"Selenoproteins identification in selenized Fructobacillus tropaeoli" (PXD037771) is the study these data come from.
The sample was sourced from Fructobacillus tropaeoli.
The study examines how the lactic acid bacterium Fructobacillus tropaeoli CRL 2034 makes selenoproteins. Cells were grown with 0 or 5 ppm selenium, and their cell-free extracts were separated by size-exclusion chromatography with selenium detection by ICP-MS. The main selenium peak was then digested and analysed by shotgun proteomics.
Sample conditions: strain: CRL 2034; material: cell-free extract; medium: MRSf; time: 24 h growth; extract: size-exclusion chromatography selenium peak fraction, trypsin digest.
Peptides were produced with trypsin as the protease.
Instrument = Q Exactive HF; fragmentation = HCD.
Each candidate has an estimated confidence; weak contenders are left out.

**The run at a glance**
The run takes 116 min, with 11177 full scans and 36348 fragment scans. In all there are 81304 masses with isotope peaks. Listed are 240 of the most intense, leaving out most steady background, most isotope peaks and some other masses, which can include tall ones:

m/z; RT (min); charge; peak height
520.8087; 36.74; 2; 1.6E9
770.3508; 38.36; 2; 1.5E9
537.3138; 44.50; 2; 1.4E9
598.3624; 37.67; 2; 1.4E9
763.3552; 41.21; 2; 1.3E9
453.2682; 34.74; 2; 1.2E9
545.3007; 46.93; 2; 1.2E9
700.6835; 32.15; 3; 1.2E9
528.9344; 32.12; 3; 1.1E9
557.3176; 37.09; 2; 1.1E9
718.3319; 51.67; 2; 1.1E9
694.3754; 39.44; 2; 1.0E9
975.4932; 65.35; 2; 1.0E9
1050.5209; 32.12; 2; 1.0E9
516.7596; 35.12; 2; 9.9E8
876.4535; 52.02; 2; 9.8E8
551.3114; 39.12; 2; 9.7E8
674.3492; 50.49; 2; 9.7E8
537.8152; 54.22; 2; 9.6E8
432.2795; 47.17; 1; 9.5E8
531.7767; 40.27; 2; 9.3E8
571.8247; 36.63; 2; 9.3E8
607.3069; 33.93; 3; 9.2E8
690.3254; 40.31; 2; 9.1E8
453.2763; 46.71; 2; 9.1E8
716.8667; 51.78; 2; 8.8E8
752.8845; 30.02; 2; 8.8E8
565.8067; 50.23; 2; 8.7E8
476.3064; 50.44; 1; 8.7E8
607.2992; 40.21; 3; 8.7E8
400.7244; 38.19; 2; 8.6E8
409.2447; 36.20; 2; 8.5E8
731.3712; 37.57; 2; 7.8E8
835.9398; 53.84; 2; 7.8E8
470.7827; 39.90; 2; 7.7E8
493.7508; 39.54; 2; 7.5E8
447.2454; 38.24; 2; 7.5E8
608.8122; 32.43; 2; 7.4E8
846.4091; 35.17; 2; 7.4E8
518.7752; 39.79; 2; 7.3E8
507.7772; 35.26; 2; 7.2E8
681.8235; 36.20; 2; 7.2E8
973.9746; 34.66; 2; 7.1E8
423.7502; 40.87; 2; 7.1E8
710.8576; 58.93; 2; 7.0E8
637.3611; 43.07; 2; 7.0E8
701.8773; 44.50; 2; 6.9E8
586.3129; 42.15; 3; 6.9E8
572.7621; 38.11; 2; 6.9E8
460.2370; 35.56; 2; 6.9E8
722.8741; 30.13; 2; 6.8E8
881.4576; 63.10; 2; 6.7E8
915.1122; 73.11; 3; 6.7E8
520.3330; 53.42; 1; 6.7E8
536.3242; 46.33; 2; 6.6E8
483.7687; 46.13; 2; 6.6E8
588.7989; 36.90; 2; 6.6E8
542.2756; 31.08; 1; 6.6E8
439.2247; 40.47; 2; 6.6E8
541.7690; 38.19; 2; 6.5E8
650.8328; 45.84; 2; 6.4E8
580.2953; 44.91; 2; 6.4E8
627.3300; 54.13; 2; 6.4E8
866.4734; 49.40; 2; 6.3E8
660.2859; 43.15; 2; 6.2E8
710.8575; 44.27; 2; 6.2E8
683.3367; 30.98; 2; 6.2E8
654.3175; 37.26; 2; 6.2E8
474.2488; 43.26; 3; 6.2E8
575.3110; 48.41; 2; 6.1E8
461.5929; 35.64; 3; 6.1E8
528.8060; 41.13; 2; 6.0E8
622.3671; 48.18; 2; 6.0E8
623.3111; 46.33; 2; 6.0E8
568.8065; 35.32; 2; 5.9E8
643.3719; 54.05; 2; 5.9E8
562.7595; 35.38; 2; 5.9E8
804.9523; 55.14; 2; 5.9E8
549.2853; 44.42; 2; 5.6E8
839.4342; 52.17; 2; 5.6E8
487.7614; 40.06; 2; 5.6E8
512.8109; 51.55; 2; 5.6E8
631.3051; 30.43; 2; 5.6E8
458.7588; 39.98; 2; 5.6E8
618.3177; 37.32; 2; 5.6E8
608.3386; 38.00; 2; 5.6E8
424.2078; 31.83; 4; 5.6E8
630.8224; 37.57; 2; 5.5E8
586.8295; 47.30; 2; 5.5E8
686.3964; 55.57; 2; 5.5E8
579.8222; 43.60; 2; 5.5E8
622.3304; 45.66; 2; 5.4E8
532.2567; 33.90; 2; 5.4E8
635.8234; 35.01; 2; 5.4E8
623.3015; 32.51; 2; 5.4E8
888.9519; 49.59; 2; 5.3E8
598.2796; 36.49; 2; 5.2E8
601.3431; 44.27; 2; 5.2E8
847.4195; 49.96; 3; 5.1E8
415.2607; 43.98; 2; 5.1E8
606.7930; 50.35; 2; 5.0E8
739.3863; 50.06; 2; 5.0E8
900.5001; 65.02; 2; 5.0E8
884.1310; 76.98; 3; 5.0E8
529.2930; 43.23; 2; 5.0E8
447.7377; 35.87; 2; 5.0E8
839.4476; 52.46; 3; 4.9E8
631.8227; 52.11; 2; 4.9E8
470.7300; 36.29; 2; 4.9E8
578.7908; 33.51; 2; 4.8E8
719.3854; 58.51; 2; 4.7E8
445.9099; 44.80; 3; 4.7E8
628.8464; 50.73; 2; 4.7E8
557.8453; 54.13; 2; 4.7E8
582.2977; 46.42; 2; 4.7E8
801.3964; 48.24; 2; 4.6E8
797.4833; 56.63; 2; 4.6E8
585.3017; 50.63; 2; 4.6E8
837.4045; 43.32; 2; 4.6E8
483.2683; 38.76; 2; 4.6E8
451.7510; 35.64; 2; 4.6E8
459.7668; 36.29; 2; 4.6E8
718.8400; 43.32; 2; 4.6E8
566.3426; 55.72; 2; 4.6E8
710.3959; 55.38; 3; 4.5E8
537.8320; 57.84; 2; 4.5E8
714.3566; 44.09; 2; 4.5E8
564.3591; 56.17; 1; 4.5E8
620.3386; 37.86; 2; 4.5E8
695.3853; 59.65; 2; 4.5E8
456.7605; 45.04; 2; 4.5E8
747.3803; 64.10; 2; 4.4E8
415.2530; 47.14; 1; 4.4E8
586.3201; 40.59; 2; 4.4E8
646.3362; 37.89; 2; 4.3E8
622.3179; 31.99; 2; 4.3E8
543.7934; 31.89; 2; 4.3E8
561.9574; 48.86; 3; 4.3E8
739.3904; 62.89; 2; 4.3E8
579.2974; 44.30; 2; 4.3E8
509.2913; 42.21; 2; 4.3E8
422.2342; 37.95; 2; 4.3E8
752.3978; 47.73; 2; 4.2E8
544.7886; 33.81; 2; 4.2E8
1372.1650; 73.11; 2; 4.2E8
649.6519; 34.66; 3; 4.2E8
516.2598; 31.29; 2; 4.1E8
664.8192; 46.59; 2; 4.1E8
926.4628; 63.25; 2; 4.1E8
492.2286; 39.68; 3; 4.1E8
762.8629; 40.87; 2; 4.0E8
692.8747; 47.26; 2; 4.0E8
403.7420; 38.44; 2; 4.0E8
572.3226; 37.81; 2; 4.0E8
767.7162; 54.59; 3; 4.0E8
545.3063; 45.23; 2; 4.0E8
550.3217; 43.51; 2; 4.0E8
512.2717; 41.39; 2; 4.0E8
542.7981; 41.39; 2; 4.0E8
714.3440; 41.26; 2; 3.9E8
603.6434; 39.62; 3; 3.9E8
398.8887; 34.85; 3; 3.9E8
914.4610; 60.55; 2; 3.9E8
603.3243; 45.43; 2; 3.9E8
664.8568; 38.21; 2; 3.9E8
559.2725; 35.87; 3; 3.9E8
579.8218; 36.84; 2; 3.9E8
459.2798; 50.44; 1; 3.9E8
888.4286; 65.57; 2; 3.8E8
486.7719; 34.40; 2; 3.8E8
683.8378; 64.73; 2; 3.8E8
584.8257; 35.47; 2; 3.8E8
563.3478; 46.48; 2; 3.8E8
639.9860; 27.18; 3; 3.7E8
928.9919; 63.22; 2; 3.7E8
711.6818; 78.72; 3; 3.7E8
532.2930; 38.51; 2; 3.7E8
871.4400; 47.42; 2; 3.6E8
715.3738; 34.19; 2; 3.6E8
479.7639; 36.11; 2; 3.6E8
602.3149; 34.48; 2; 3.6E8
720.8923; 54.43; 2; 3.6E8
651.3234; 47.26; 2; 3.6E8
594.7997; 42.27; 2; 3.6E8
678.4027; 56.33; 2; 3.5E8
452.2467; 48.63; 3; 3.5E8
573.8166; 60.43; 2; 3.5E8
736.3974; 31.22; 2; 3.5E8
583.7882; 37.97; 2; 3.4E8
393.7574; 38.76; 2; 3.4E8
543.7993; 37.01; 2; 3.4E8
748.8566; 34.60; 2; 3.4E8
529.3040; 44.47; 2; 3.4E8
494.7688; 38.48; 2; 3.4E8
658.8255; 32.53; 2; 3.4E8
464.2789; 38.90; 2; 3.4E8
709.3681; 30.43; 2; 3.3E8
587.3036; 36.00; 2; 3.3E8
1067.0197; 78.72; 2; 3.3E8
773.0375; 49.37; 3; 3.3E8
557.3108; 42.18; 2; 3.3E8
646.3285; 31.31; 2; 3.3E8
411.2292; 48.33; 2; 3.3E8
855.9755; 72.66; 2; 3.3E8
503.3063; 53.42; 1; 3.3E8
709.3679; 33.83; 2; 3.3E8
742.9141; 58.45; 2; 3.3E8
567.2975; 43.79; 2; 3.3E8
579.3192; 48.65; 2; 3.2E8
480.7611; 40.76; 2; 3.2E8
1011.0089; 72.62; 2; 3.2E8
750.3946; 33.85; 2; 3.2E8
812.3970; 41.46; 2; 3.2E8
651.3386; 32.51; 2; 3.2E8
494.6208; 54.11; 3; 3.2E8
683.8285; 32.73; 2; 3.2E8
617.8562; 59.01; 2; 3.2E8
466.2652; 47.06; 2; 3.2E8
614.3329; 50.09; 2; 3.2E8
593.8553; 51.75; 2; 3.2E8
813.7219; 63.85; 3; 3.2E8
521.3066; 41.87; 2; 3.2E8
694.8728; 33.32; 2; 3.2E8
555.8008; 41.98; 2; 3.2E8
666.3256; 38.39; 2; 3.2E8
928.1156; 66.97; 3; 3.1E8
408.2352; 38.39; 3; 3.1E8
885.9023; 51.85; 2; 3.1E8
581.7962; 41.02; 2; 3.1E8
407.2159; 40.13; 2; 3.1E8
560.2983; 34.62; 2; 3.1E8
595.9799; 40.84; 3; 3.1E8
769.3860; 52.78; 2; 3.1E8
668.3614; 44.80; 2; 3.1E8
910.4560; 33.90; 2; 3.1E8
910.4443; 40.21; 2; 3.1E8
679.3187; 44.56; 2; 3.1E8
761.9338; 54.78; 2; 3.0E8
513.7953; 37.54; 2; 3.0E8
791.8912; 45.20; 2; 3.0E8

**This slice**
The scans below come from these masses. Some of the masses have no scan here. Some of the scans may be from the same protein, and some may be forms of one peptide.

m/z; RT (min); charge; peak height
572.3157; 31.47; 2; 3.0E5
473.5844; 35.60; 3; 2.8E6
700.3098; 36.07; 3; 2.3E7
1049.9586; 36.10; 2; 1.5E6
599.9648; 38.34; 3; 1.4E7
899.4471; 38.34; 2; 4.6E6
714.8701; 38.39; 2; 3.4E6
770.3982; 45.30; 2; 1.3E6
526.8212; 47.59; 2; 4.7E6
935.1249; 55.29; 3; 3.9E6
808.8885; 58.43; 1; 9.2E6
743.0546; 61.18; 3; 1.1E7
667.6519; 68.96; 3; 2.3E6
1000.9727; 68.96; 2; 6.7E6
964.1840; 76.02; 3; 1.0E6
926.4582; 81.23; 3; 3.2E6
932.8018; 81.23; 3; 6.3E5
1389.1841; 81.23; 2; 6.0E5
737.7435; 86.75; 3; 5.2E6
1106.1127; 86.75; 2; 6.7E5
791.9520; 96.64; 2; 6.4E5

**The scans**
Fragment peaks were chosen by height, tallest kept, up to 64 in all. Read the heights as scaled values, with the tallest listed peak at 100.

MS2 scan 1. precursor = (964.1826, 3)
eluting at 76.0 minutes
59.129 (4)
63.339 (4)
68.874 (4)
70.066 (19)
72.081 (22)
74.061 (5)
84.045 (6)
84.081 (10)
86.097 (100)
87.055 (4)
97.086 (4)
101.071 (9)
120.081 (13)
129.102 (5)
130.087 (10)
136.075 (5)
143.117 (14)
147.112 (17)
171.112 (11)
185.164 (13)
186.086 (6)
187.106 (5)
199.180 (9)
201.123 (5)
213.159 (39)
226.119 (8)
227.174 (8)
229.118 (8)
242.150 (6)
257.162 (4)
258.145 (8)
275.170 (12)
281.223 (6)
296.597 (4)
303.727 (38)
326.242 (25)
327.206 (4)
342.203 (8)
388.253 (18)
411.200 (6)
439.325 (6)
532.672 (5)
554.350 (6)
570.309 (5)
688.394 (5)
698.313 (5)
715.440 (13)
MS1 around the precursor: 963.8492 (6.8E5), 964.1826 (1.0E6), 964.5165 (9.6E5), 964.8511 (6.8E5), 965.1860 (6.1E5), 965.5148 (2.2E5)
Putative peptide: VLLIDLDPQAN(deam)ATDLLFTTMSNILQK selected as M+2 - very weak, 35%; or VLLIDLDPQANATDLLFTTMSN(deam)ILQK selected as M+2 - very weak, 25%; or VLLIDLDPQ(deam)ANATDLLFTTMSNILQK selected as M+2 - very weak, 10%
Source protein: Chromosome partitioning ATPase (FTRO_0220040, A0A3F3H651), if the peptide is right
Annotated peaks for the first candidate: {"70.07": "P immonium", "72.08": "V immonium", "74.06": "y1^2+", "84.05": "Q-17 immonium", "84.08": "K-17 immonium", "86.10": "L/I immonium", "87.06": "N immonium", "101.07": "Q immonium", "120.08": "F immonium", "129.10": "y1-18", "130.09": "y1-17", "147.11": "y1", "185.16": "a2", "199.18": "internal-LL-28", "201.12": "internal-ID-28", "213.16": "b2", "226.12": "internal-PQ", "227.17": "internal-LL", "229.12": "internal-ID", "242.15": "internal-LQ", "257.16": "y2-18", "258.15": "y2-17", "275.17": "y2", "326.24": "b3", "342.20": "internal-LID", "388.25": "y3", "439.33": "b4", "554.35": "b5"}

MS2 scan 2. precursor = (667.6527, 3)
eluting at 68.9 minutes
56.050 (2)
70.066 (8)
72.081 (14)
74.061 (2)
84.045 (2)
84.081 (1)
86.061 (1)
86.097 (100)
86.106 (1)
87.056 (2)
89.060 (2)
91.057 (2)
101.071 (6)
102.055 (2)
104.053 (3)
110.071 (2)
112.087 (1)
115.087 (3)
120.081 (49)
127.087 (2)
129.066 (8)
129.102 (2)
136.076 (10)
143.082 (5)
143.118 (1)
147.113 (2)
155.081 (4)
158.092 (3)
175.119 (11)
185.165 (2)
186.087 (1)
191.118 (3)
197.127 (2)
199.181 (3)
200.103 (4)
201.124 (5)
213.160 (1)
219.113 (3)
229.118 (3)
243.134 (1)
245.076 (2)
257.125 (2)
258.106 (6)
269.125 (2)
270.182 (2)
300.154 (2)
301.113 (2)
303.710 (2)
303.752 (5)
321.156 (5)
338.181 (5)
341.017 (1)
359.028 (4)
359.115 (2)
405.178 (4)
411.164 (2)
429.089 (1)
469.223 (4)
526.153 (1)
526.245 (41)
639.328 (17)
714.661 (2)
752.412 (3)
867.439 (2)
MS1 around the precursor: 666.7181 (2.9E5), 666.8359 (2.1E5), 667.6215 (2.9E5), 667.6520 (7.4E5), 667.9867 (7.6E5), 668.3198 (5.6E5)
Putative peptide: GAAGGDESSLFAADLLGMYR - very strong, 99%
Source protein: Peptide chain release factor 1 (prfA, A0A3F3HEV7)
Annotated peaks: {"84.05": "E-18 immonium", "86.10": "L/I immonium", "101.07": "a2", "102.06": "E immonium", "104.05": "M immonium", "112.09": "R-17 immonium", "115.09": "internal-AA-28", "120.08": "F immonium", "129.07": "b2", "136.08": "Y immonium", "143.08": "internal-AA", "158.09": "y1-17", "175.12": "y1", "186.09": "internal-AGG", "191.12": "internal-FA-28", "200.10": "b3", "201.12": "internal-SL", "219.11": "internal-FA", "229.12": "internal-DL", "245.08": "internal-DE", "257.13": "b4", "258.11": "internal-AAD", "300.15": "internal-ADL", "301.11": "internal-AGGD", "321.16": "y2-17", "338.18": "y2", "405.18": "internal-FAAD", "411.16": "b6-18", "469.22": "y3", "526.25": "y4", "639.33": "y5", "752.41": "y6", "867.44": "y7"}

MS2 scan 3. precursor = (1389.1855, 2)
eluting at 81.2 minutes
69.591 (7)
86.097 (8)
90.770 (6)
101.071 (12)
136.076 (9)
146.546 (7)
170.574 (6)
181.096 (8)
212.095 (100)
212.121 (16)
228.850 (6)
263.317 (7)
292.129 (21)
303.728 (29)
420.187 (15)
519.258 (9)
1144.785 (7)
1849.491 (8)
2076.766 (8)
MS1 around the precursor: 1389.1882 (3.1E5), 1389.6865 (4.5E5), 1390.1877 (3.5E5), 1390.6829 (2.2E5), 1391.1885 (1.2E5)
Putative peptide: YQQVVNDLLEAEELLGDAEMGELAK - weak, 60%
Source protein: Peptide chain release factor 1 (prfA, A0A3F3HEV7), if the peptide is right
Annotated peaks: {"86.10": "L/I immonium", "101.07": "Q immonium", "136.08": "Y immonium", "292.13": "b2", "420.19": "b3", "519.26": "b4"}

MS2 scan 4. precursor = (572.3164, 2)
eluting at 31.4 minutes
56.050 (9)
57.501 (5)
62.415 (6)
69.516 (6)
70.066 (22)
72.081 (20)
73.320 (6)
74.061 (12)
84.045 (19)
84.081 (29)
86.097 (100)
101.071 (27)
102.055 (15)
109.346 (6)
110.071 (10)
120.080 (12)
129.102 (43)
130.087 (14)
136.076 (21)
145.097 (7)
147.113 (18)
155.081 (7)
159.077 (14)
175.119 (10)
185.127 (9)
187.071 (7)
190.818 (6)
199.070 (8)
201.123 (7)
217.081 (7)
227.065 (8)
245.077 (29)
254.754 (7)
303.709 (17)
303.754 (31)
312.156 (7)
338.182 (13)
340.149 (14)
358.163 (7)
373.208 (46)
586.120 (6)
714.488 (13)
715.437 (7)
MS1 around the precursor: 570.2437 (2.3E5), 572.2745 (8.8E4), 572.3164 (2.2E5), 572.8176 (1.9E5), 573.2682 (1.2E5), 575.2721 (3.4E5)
Putative peptide: EDLATLKPEK - moderate, 75%
Source protein: Peptide chain release factor 1 (prfA, A0A3F3HEV7), if the peptide is right
Annotated peaks: {"70.07": "P immonium", "74.06": "T immonium", "84.05": "E-18 immonium", "84.08": "K-17 immonium", "86.10": "L/I immonium", "102.06": "a1", "129.10": "y1-18", "130.09": "y1-17", "147.11": "y1", "185.13": "internal-LA", "217.08": "a2", "227.07": "b2-18", "245.08": "b2", "340.15": "b3-18", "358.16": "b3", "373.21": "y3", "715.44": "y6"}

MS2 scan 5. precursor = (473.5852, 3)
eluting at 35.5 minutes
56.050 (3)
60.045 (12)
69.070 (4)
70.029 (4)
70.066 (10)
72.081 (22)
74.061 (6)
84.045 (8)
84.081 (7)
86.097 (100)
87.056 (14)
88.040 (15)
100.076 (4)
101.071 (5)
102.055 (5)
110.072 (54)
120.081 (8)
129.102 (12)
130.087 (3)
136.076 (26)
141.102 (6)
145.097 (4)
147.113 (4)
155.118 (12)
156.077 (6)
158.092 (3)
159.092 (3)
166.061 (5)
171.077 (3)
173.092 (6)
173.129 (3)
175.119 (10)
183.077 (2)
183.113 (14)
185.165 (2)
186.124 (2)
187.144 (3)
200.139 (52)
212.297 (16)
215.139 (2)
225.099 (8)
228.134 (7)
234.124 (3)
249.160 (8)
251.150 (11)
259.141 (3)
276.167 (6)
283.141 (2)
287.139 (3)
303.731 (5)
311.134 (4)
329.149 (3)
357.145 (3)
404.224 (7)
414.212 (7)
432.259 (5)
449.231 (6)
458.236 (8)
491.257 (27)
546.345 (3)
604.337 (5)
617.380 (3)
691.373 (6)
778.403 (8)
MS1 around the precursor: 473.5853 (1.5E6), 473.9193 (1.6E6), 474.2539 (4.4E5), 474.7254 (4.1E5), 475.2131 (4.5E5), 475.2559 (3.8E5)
Putative peptide: no reliable match

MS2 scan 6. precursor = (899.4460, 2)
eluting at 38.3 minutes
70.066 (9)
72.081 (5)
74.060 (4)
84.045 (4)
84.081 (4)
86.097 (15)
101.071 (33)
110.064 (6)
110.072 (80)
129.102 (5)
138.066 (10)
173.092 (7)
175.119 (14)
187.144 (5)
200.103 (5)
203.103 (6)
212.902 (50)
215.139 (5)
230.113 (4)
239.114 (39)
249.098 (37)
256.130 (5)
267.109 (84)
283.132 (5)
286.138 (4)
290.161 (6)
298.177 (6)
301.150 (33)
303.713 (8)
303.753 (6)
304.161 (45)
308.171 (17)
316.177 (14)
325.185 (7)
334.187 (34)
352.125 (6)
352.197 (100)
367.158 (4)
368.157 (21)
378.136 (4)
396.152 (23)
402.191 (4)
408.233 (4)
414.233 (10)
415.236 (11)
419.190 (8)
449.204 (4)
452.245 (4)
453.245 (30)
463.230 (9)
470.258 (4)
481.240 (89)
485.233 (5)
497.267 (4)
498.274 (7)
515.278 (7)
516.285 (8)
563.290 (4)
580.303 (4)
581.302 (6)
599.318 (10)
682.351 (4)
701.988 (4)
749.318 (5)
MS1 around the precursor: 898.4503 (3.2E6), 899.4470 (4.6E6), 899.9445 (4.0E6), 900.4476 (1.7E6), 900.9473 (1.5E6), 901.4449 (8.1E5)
Putative peptide: LTHEPTGITVAMQDER - strong, 90%
Source protein: Peptide chain release factor 1 (prfA, A0A3F3HEV7)
Annotated peaks: {"70.07": "P immonium", "72.08": "V immonium", "74.06": "T immonium", "84.05": "E-18 immonium", "86.10": "L/I immonium", "101.07": "Q immonium", "110.07": "H immonium", "175.12": "y1", "187.14": "a2", "215.14": "b2", "239.11": "internal-TH", "249.10": "internal-HE-18", "256.13": "internal-PTG", "267.11": "internal-HE", "304.16": "y2", "334.19": "b3-18", "352.20": "b3", "368.16": "internal-THE", "419.19": "y3", "453.25": "a4", "463.23": "b4-18", "470.26": "internal-PTGIT", "481.24": "b4", "749.32": "y6"}

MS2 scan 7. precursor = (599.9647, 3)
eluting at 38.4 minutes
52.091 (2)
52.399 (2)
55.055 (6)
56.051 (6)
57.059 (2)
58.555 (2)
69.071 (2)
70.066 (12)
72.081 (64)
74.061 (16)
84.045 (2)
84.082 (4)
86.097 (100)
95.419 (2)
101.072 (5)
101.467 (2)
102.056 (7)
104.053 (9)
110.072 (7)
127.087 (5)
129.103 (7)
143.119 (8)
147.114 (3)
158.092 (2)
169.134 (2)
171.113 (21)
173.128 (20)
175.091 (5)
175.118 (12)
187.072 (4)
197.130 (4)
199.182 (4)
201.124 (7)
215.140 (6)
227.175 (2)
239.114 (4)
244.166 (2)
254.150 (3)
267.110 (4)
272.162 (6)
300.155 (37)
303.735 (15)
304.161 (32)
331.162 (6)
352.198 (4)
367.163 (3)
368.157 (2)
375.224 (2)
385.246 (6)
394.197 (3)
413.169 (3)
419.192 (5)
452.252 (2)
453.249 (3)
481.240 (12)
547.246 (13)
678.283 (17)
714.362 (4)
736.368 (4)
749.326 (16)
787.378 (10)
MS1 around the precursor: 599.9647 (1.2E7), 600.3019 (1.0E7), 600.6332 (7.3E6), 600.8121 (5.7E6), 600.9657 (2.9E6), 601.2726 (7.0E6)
The same neutral mass as scan 6, at another charge and at about the same time. The peaks in common include that scan's b2, b3, b4, y1, y2, y3 and y6.
Putative peptide: LTHEPTGITVAMQDER - very strong, 99%
Source protein: Peptide chain release factor 1 (prfA, A0A3F3HEV7)
Annotated peaks: {"70.07": "P immonium", "72.08": "V immonium", "74.06": "T immonium", "84.05": "E-18 immonium", "86.10": "L/I immonium", "101.07": "Q immonium", "102.06": "E immonium", "104.05": "M immonium", "110.07": "H immonium", "143.12": "internal-GI-28", "158.09": "y1-17", "171.11": "internal-GI", "173.13": "internal-TV-28", "175.12": "y1", "197.13": "b2-18", "201.12": "internal-TV", "215.14": "b2", "239.11": "internal-TH", "254.15": "internal-TGI-18", "267.11": "internal-HE", "272.16": "internal-TGI", "304.16": "y2", "352.20": "b3", "368.16": "internal-THE", "385.25": "internal-ITVA", "419.19": "y3", "453.25": "a4", "481.24": "b4", "547.25": "y4", "678.28": "y5", "736.37": "b7", "749.33": "y6"}

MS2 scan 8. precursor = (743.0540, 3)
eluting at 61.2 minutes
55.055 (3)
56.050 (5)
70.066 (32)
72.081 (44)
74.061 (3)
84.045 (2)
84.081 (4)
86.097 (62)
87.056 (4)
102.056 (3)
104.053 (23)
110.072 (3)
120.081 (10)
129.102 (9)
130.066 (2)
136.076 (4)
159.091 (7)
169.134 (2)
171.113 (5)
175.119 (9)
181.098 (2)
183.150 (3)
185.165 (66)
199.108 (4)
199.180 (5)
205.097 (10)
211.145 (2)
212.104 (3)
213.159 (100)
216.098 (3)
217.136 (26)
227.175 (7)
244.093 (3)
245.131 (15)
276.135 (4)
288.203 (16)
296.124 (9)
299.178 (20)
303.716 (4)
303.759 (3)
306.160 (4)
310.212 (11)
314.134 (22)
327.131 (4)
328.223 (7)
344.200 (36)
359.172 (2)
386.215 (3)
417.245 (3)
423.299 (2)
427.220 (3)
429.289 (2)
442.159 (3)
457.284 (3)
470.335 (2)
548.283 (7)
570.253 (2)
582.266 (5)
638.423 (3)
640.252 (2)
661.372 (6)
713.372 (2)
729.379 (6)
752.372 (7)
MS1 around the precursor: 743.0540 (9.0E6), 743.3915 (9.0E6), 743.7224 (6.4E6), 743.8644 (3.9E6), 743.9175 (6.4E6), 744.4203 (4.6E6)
Putative peptide: VLMLPTDPNDDKNIIMEIR - very strong, 99%
Source protein: Peptide chain release factor 1 (prfA, A0A3F3HEV7)
Annotated peaks: {"70.07": "P immonium", "72.08": "V immonium", "74.06": "T immonium", "84.05": "E-18 immonium", "84.08": "K-17 immonium", "86.10": "L/I immonium", "87.06": "N immonium", "102.06": "E immonium", "104.05": "M immonium", "171.11": "internal-PT-28", "175.12": "y1", "181.10": "internal-PT-18", "183.15": "internal-LP-28", "185.17": "a2", "199.11": "internal-PT", "199.18": "internal-II-28", "211.15": "internal-LP", "212.10": "internal-PN", "213.16": "b2", "217.14": "internal-LM-28", "227.18": "internal-II", "245.13": "internal-LM", "288.20": "y2", "296.12": "internal-PTD-18", "314.13": "internal-PTD", "327.13": "internal-DPN", "344.20": "b3", "417.25": "y3", "427.22": "internal-LPTD", "429.29": "a4", "442.16": "internal-DPND", "457.28": "b4", "548.28": "y4", "570.25": "internal-PNDDK", "661.37": "y5", "729.38": "y12^2+"}

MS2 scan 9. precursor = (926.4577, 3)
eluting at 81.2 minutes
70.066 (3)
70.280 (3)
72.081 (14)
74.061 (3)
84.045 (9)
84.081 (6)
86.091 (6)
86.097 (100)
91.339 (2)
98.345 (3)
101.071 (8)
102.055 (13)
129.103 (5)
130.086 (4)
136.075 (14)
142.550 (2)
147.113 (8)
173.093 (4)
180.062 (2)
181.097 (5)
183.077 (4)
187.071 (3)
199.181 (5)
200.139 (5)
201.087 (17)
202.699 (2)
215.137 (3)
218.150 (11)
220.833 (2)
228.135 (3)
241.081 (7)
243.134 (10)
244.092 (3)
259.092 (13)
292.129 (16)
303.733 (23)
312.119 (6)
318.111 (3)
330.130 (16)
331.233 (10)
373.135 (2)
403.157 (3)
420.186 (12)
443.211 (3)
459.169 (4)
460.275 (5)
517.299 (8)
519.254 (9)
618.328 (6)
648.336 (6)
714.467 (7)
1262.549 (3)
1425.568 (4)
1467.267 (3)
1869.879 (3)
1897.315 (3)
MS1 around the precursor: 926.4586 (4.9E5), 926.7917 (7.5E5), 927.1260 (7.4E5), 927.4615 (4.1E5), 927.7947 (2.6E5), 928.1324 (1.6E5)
Putative peptide: YQQVVNDLLEAEELLGDAEMGELAK - strong, 90%
Source protein: Peptide chain release factor 1 (prfA, A0A3F3HEV7)
Annotated peaks: {"72.08": "V immonium", "74.06": "y1^2+", "84.05": "E-18 immonium", "84.08": "K-17 immonium", "86.10": "L/I immonium", "101.07": "Q immonium", "102.06": "E immonium", "129.10": "y1-18", "130.09": "y1-17", "136.08": "Y immonium", "147.11": "y1", "173.09": "internal-EA-28", "183.08": "internal-EA-18", "187.07": "internal-DA", "200.14": "y2-18", "201.09": "internal-EA", "215.14": "internal-LE-28", "218.15": "y2", "228.14": "internal-QV", "241.08": "internal-EE-18", "243.13": "internal-LE", "244.09": "internal-GDA", "259.09": "internal-EE", "292.13": "b2", "312.12": "internal-EAE-18", "318.11": "internal-EMG", "330.13": "internal-EAE", "331.23": "y3", "373.14": "internal-GDAE", "403.16": "b3-17", "420.19": "b3", "443.21": "internal-LEAE", "459.17": "internal-EAEE", "460.28": "y4", "517.30": "y5", "519.25": "b4", "618.33": "b5", "648.34": "y6"}

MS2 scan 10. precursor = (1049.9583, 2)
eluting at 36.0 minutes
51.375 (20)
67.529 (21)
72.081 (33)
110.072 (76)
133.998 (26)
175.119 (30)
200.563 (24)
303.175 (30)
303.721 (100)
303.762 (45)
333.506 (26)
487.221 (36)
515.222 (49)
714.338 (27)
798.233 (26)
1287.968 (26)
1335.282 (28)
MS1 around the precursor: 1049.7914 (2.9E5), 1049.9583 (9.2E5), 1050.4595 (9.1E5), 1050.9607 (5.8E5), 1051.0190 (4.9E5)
Putative peptide: VYDHFAQENEAEYAEQR - weak, 60%
Source protein: Peptide chain release factor 1 (prfA, A0A3F3HEV7), if the peptide is right
Annotated peaks: {"72.08": "V immonium", "110.07": "H immonium", "175.12": "y1", "303.18": "y2", "515.22": "b4"}

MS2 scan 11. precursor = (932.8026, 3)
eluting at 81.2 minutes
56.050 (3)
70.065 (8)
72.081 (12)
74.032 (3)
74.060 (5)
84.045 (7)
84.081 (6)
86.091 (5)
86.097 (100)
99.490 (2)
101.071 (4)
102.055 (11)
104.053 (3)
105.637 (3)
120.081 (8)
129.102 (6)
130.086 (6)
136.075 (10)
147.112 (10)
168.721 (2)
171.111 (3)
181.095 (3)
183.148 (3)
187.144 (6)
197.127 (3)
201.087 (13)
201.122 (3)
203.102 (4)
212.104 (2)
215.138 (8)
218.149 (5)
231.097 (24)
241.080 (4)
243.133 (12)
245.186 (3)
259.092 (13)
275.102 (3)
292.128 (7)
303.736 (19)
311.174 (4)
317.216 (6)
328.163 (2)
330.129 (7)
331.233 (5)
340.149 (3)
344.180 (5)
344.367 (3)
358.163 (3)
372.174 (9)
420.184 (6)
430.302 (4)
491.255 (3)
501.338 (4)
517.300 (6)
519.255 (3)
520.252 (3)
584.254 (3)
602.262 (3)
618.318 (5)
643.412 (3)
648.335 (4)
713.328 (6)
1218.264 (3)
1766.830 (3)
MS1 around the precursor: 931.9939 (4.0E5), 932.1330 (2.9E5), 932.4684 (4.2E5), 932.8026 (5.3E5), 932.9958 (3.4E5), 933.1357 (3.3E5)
Putative peptide: YQQVVNDLLEAEELLGDAEM(ox)GELAK selected as M+3 - moderate, 70%; or YQQVVN(deam)DLLEAEELLGDAEM(ox)GELAK selected as M+2 - very weak, 5%
A deamidated peptide is hard to tell from a heavier isotope of the unmodified one.
Source protein: Peptide chain release factor 1 (prfA, A0A3F3HEV7), if the peptide is right
Annotated peaks for the first candidate: {"72.08": "V immonium", "74.06": "y1^2+", "84.05": "E-18 immonium", "84.08": "K-17 immonium", "86.10": "L/I immonium", "101.07": "Q immonium", "102.06": "E immonium", "104.05": "M immonium", "129.10": "y1-18", "130.09": "y1-17", "136.08": "Y immonium", "147.11": "y1", "171.11": "internal-LG", "201.09": "internal-EA", "201.12": "y2-17", "215.14": "internal-LE-28", "218.15": "y2", "231.10": "internal-EE-28", "241.08": "internal-EE-18", "243.13": "internal-LE", "259.09": "internal-EE", "275.10": "b2-17", "292.13": "b2", "330.13": "internal-EAE", "331.23": "y3", "372.17": "internal-EEL", "420.18": "b3", "517.30": "y5", "519.26": "b4", "618.32": "b5"}

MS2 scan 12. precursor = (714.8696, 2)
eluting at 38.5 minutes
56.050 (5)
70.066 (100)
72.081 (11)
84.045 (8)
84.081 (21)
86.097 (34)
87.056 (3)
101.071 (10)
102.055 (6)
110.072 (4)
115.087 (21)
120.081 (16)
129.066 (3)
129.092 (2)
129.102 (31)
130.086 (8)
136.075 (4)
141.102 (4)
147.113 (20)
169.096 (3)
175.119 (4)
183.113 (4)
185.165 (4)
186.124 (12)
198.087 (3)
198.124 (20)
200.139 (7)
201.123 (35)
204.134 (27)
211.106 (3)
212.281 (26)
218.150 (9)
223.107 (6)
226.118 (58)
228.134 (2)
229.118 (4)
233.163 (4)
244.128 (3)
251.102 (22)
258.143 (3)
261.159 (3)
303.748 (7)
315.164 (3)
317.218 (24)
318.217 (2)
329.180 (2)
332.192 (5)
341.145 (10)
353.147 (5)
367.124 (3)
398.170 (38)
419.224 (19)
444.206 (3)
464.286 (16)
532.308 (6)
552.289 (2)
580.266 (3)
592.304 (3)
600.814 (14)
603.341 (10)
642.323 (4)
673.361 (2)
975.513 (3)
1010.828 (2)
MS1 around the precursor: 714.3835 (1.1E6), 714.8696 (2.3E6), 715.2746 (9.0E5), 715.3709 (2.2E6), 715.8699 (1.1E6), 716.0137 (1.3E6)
Putative peptide: unassigned

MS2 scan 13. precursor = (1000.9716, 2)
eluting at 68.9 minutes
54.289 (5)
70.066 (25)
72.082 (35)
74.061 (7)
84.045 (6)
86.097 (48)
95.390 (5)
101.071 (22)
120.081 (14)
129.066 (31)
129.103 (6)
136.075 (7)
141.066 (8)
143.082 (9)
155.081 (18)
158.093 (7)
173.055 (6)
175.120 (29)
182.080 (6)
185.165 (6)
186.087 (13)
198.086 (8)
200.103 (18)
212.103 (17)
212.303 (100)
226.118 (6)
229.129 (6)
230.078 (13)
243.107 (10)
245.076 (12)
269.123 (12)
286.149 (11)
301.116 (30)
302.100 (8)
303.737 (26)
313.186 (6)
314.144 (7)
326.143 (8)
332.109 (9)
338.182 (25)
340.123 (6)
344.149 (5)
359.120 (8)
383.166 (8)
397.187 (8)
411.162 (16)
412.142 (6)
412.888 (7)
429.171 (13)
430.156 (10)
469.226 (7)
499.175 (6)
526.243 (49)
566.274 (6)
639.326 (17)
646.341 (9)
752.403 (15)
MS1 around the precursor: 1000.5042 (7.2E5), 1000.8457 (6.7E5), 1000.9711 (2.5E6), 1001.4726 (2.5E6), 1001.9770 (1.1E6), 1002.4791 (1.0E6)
The same neutral mass as scan 2, in a different charge state and at about the same time. Recurring here: scan 2's b2, b3, y1, y2, y3, y4, y5 and y6.
Putative peptide: GAAGGDESSLFAADLLGMYR - very strong, 99%
Source protein: Peptide chain release factor 1 (prfA, A0A3F3HEV7)
Annotated peaks: {"84.05": "E-18 immonium", "86.10": "L/I immonium", "101.07": "a2", "120.08": "F immonium", "129.07": "b2", "136.08": "Y immonium", "158.09": "y1-17", "175.12": "y1", "186.09": "internal-AGG", "200.10": "b3", "230.08": "internal-GGD", "286.15": "a5", "301.12": "internal-AGGD", "302.10": "internal-GDE", "314.14": "b5", "332.11": "internal-DES", "338.18": "y2", "359.12": "internal-GGDE", "411.16": "b6-18", "429.17": "b6", "469.23": "y3", "526.24": "y4", "639.33": "y5", "752.40": "y6"}

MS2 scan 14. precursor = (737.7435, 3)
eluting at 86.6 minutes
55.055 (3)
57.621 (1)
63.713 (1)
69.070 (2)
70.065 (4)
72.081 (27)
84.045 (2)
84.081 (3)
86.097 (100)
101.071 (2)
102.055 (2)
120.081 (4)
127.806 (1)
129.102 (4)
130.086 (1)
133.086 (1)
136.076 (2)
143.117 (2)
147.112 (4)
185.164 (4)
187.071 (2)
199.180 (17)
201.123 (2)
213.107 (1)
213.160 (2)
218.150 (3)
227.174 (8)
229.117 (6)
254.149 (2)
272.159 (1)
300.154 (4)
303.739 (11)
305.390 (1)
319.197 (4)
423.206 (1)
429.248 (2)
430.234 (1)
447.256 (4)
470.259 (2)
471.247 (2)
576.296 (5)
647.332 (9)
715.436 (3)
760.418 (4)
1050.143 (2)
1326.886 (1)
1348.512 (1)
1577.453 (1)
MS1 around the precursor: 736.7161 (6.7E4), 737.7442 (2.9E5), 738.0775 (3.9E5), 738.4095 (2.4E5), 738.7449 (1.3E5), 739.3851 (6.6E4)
Putative peptide: IIAGDLDEIIDALVLAEQTAK - strong, 90%
Source protein: Peptide chain release factor 1 (prfA, A0A3F3HEV7)
Annotated peaks: {"72.08": "V immonium", "84.05": "E-18 immonium", "84.08": "K-17 immonium", "86.10": "L/I immonium", "101.07": "Q immonium", "102.06": "E immonium", "129.10": "y1-18", "130.09": "y1-17", "147.11": "y1", "185.16": "internal-LV-28", "187.07": "internal-DA", "199.18": "a2", "201.12": "y2-17", "213.16": "internal-LV", "218.15": "y2", "227.17": "b2", "229.12": "internal-DL", "300.15": "internal-IDA", "319.20": "y3", "429.25": "y4-18", "430.23": "y4-17", "447.26": "y4", "470.26": "b5", "471.25": "internal-LDEI", "576.30": "y5", "647.33": "y6", "760.42": "y7"}

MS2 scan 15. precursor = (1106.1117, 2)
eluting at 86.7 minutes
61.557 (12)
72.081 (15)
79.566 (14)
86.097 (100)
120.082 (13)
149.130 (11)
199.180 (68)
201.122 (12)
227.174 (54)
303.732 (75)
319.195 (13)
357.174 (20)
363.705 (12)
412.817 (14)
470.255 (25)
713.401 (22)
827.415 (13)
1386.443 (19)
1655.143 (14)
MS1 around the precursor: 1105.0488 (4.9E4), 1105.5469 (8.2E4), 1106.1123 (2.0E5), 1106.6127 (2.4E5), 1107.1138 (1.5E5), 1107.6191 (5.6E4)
The same neutral mass as scan 14, in a different charge state and at about the same time. The peaks in common include scan 14's b2, b5 and y3.
Putative peptide: IIAGDLDEIIDALVLAEQTAK - weak, 60%
Source protein: Peptide chain release factor 1 (prfA, A0A3F3HEV7), if the peptide is right
Annotated peaks: {"72.08": "V immonium", "86.10": "L/I immonium", "199.18": "a2", "201.12": "y2-17", "227.17": "b2", "319.20": "y3", "357.17": "internal-IAGD", "470.26": "b5", "827.42": "b8"}

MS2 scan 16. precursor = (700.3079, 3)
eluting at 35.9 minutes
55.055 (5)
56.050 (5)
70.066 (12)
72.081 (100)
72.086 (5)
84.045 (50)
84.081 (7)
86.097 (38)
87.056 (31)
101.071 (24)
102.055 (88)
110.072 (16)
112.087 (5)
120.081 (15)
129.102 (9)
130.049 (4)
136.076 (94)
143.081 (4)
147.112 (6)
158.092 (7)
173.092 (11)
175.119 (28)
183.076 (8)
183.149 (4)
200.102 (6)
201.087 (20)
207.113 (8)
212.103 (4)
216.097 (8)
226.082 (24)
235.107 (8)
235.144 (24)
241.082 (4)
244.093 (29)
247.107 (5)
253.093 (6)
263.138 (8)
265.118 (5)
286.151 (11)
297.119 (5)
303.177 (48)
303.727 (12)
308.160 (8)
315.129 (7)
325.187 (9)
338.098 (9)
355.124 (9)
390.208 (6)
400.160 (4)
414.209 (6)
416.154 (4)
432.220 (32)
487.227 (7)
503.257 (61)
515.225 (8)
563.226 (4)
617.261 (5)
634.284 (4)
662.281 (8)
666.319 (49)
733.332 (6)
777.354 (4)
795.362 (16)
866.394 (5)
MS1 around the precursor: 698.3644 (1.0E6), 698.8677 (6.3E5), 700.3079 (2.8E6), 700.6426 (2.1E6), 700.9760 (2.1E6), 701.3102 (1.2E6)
Putative peptide: VYDHFAQENEAEYAEQR - very strong, 99%
Source protein: Peptide chain release factor 1 (prfA, A0A3F3HEV7)
Annotated peaks: {"72.08": "V immonium", "84.05": "E-18 immonium", "87.06": "N immonium", "101.07": "Q immonium", "102.06": "E immonium", "110.07": "H immonium", "112.09": "R-17 immonium", "120.08": "F immonium", "136.08": "Y immonium", "158.09": "y1-17", "173.09": "internal-EA-28", "175.12": "y1", "183.08": "internal-EA-18", "200.10": "internal-AQ", "201.09": "internal-EA", "207.11": "internal-YA-28", "216.10": "internal-EN-28", "226.08": "internal-EN-18", "235.11": "internal-YA", "235.14": "a2", "244.09": "internal-EN", "253.09": "internal-DH", "263.14": "b2", "286.15": "y2-17", "297.12": "internal-NEA-18", "303.18": "y2", "315.13": "internal-NEA", "400.16": "internal-DHF", "414.21": "y3-18", "416.15": "internal-YDH", "432.22": "y3", "487.23": "a4", "503.26": "y4", "515.23": "b4", "563.23": "internal-YDHF", "617.26": "b10^2+", "666.32": "y5", "733.33": "b6", "777.35": "y6-18", "795.36": "y6", "866.39": "y7"}

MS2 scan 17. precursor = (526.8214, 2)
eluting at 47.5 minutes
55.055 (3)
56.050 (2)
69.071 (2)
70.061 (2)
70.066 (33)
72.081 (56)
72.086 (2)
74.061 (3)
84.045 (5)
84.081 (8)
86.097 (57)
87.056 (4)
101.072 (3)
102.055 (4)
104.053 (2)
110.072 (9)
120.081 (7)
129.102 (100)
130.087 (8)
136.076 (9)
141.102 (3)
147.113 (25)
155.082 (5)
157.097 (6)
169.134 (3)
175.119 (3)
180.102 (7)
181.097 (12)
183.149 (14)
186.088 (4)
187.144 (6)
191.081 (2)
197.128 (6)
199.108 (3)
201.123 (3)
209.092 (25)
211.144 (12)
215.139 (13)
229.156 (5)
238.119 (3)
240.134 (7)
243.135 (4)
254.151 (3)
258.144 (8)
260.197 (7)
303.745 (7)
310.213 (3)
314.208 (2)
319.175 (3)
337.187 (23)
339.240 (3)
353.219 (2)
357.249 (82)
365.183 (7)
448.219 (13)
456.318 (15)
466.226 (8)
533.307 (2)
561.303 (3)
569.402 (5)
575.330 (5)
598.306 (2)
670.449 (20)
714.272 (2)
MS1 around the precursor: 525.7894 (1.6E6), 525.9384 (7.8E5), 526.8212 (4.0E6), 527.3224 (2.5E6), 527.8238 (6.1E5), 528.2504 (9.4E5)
Putative peptide: EPGVTIVPLK - very strong, 99%
Source protein: SsrA-binding protein (smpB, A0A3F3HBS5)
Annotated peaks: {"70.07": "P immonium", "72.08": "V immonium", "74.06": "T immonium", "84.05": "E-18 immonium", "84.08": "K-17 immonium", "86.10": "L/I immonium", "102.06": "a1", "129.10": "y1-18", "130.09": "y1-17", "147.11": "y1", "155.08": "internal-PG", "157.10": "internal-GV", "169.13": "internal-VP-28", "183.15": "internal-PL-28", "187.14": "internal-TI-28", "197.13": "internal-VP", "199.11": "a2", "201.12": "internal-VT", "209.09": "b2-18", "211.14": "internal-PL", "215.14": "internal-TI", "240.13": "internal-GVT-18", "254.15": "internal-PGV", "258.14": "internal-GVT", "260.20": "y2", "310.21": "internal-IVP", "314.21": "internal-VTI", "339.24": "y3-18", "357.25": "y3", "365.18": "b4-18", "456.32": "y4", "466.23": "b5-18", "569.40": "y5", "670.45": "y6"}

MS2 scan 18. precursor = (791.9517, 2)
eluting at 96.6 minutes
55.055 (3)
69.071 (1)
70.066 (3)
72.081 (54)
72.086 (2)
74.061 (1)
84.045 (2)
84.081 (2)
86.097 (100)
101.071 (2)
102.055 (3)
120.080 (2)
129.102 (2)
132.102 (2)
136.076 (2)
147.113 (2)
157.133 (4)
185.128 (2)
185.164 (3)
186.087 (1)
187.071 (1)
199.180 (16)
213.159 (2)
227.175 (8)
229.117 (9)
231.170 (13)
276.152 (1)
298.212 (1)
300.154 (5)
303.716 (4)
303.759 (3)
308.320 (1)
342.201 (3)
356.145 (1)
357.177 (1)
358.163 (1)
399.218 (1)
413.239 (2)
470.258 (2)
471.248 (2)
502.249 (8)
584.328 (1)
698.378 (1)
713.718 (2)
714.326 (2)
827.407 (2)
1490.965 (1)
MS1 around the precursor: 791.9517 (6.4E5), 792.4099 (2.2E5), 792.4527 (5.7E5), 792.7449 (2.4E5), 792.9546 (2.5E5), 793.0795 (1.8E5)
Relative to scan 14, this peptide measures about 628.32 Da lighter. Recurring here: that scan's b2 and b5. Shifted by that mass: scan 14's y7 to 132.10 (y1 here).
Putative peptide: IIAGDLDEIIDALVL - strong, 90%
Source protein: Peptide chain release factor 1 (prfA, A0A3F3HEV7)
Annotated peaks: {"72.08": "V immonium", "84.05": "E-18 immonium", "86.10": "L/I immonium", "102.06": "E immonium", "132.10": "y1", "157.13": "internal-IA-28", "185.13": "internal-IA", "187.07": "internal-DA", "199.18": "a2", "213.16": "y2-18", "227.18": "b2", "229.12": "internal-DL", "231.17": "y2", "298.21": "b3", "300.15": "internal-IDA", "342.20": "internal-IID", "357.18": "internal-IAGD", "358.16": "internal-LDE", "413.24": "internal-IIDA", "470.26": "b5", "471.25": "internal-LDEI", "827.41": "b8"}

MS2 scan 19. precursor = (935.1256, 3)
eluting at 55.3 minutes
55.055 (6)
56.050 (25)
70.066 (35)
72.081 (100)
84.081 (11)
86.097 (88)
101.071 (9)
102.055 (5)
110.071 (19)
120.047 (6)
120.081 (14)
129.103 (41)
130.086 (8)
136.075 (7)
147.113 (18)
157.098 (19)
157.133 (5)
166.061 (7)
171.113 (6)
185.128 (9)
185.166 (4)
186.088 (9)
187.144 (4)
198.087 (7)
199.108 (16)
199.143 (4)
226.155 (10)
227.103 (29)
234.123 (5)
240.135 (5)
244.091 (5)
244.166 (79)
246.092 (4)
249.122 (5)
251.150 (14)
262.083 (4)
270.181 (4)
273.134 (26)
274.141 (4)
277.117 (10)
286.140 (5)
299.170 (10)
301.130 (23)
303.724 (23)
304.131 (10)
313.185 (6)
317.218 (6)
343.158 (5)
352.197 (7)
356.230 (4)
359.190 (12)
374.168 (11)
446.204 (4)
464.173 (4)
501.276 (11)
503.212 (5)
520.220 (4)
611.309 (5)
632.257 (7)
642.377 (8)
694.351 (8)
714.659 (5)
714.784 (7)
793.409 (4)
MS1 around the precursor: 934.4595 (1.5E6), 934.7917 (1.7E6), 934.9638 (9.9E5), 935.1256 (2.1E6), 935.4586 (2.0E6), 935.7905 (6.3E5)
Putative peptide: IHTSTATVGVM(ox)PEFEEVDAEGLIDPK selected as M+2 - strong, 90%
Source protein: Peptide chain release factor 1 (prfA, A0A3F3HEV7)
Annotated peaks: {"70.07": "P immonium", "72.08": "V immonium", "84.08": "K-17 immonium", "86.10": "L/I immonium", "102.06": "E immonium", "110.07": "H immonium", "120.08": "F immonium", "129.10": "y1-18", "130.09": "y1-17", "147.11": "y1", "157.10": "internal-VG", "171.11": "internal-GL", "199.11": "internal-PE-28", "226.16": "y2-18", "227.10": "internal-PE", "244.17": "y2", "249.12": "internal-EF-28", "251.15": "b2", "274.14": "internal-TAT", "277.12": "internal-EF", "286.14": "internal-VDA", "304.13": "internal-GVM(ox)", "313.19": "y6-17^2+", "352.20": "b3", "359.19": "y3", "374.17": "internal-PEF", "503.21": "internal-PEFE", "611.31": "b6", "632.26": "internal-PEFEE", "642.38": "y6", "694.35": "b7-18", "793.41": "b8-18"}

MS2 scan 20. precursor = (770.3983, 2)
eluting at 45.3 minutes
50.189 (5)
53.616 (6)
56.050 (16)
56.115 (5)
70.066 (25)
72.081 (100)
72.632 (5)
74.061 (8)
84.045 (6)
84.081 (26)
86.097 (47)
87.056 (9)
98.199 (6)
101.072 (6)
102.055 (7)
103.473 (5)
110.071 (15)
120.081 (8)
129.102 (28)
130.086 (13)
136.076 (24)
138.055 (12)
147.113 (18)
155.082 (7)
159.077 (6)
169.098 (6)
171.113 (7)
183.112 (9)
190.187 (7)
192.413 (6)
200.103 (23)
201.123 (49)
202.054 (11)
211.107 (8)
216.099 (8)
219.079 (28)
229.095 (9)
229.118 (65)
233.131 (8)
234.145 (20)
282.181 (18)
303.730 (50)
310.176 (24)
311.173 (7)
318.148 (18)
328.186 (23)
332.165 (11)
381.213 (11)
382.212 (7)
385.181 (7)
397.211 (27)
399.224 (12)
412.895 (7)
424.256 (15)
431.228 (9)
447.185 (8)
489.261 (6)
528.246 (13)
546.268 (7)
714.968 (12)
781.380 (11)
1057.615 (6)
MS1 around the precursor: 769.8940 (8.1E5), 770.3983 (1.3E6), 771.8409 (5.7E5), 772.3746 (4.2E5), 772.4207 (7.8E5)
Putative peptide: EVVAM(ox)IVGNNVYSK selected as M+1 - very strong, 99%
Source protein: Peptide chain release factor 1 (prfA, A0A3F3HEV7)
Annotated peaks: {"72.08": "V immonium", "84.05": "E-18 immonium", "84.08": "K-17 immonium", "86.10": "L/I immonium", "87.06": "N immonium", "102.06": "a1", "129.10": "y1-18", "130.09": "y1-17", "136.08": "Y immonium", "147.11": "y1", "171.11": "internal-VA", "201.12": "a2", "211.11": "b2-18", "219.08": "internal-AM(ox)", "229.10": "internal-NN", "229.12": "b2", "234.15": "y2", "310.18": "b3-18", "318.15": "internal-VAM(ox)", "328.19": "b3", "332.17": "internal-AM(ox)I", "381.21": "b4-18", "385.18": "internal-VGNN", "397.21": "y3", "399.22": "b4", "431.23": "internal-VAM(ox)I", "528.25": "b5-18", "781.38": "y7"}

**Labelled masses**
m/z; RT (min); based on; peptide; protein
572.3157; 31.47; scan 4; EDLATLKPEK (uncertain); prfA, if the peptide is right
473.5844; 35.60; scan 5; unknown; -
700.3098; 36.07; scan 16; VYDHFAQENEAEYAEQR; prfA
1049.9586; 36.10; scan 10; VYDHFAQENEAEYAEQR (uncertain); prfA, if the peptide is right
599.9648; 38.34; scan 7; LTHEPTGITVAMQDER; prfA
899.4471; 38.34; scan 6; LTHEPTGITVAMQDER; prfA
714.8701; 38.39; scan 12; unknown; -
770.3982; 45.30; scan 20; EVVAM(ox)IVGNNVYSK selected as M+1; prfA
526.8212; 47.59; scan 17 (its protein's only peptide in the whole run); EPGVTIVPLK; smpB (rests on one peptide)
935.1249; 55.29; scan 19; IHTSTATVGVM(ox)PEFEEVDAEGLIDPK selected as M+2; prfA
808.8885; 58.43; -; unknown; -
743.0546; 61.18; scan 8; VLMLPTDPNDDKNIIMEIR; prfA
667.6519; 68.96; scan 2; GAAGGDESSLFAADLLGMYR; prfA
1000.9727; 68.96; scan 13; GAAGGDESSLFAADLLGMYR; prfA
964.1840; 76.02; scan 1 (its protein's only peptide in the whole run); VLLIDLDPQAN(deam)ATDLLFTTMSNILQK selected as M+2 (only a guess); Chromosome partitioning ATPase (A0A3F3H651), if the peptide is right (rests on one peptide)
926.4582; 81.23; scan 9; YQQVVNDLLEAEELLGDAEMGELAK; prfA
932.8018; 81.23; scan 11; YQQVVNDLLEAEELLGDAEM(ox)GELAK selected as M+3 (uncertain); prfA, if the peptide is right
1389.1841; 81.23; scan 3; YQQVVNDLLEAEELLGDAEMGELAK (uncertain); prfA, if the peptide is right
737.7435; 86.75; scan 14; IIAGDLDEIIDALVLAEQTAK; prfA
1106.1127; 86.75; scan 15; IIAGDLDEIIDALVLAEQTAK (uncertain); prfA, if the peptide is right
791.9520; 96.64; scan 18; IIAGDLDEIIDALVL; prfA

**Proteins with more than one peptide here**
- Scans 2, 6, 7, 8, 9, 13, 14, 16, 18, 19 and 20: 9 peptides of Peptide chain release factor 1 (prfA, A0A3F3HEV7). These scans cover residues 54-78, 97-135, 160-173, 195-220, 246-261, 278-294 and 332-352 of its 359 residues. Scans 3, 4, 10, 11 and 15 may belong here too.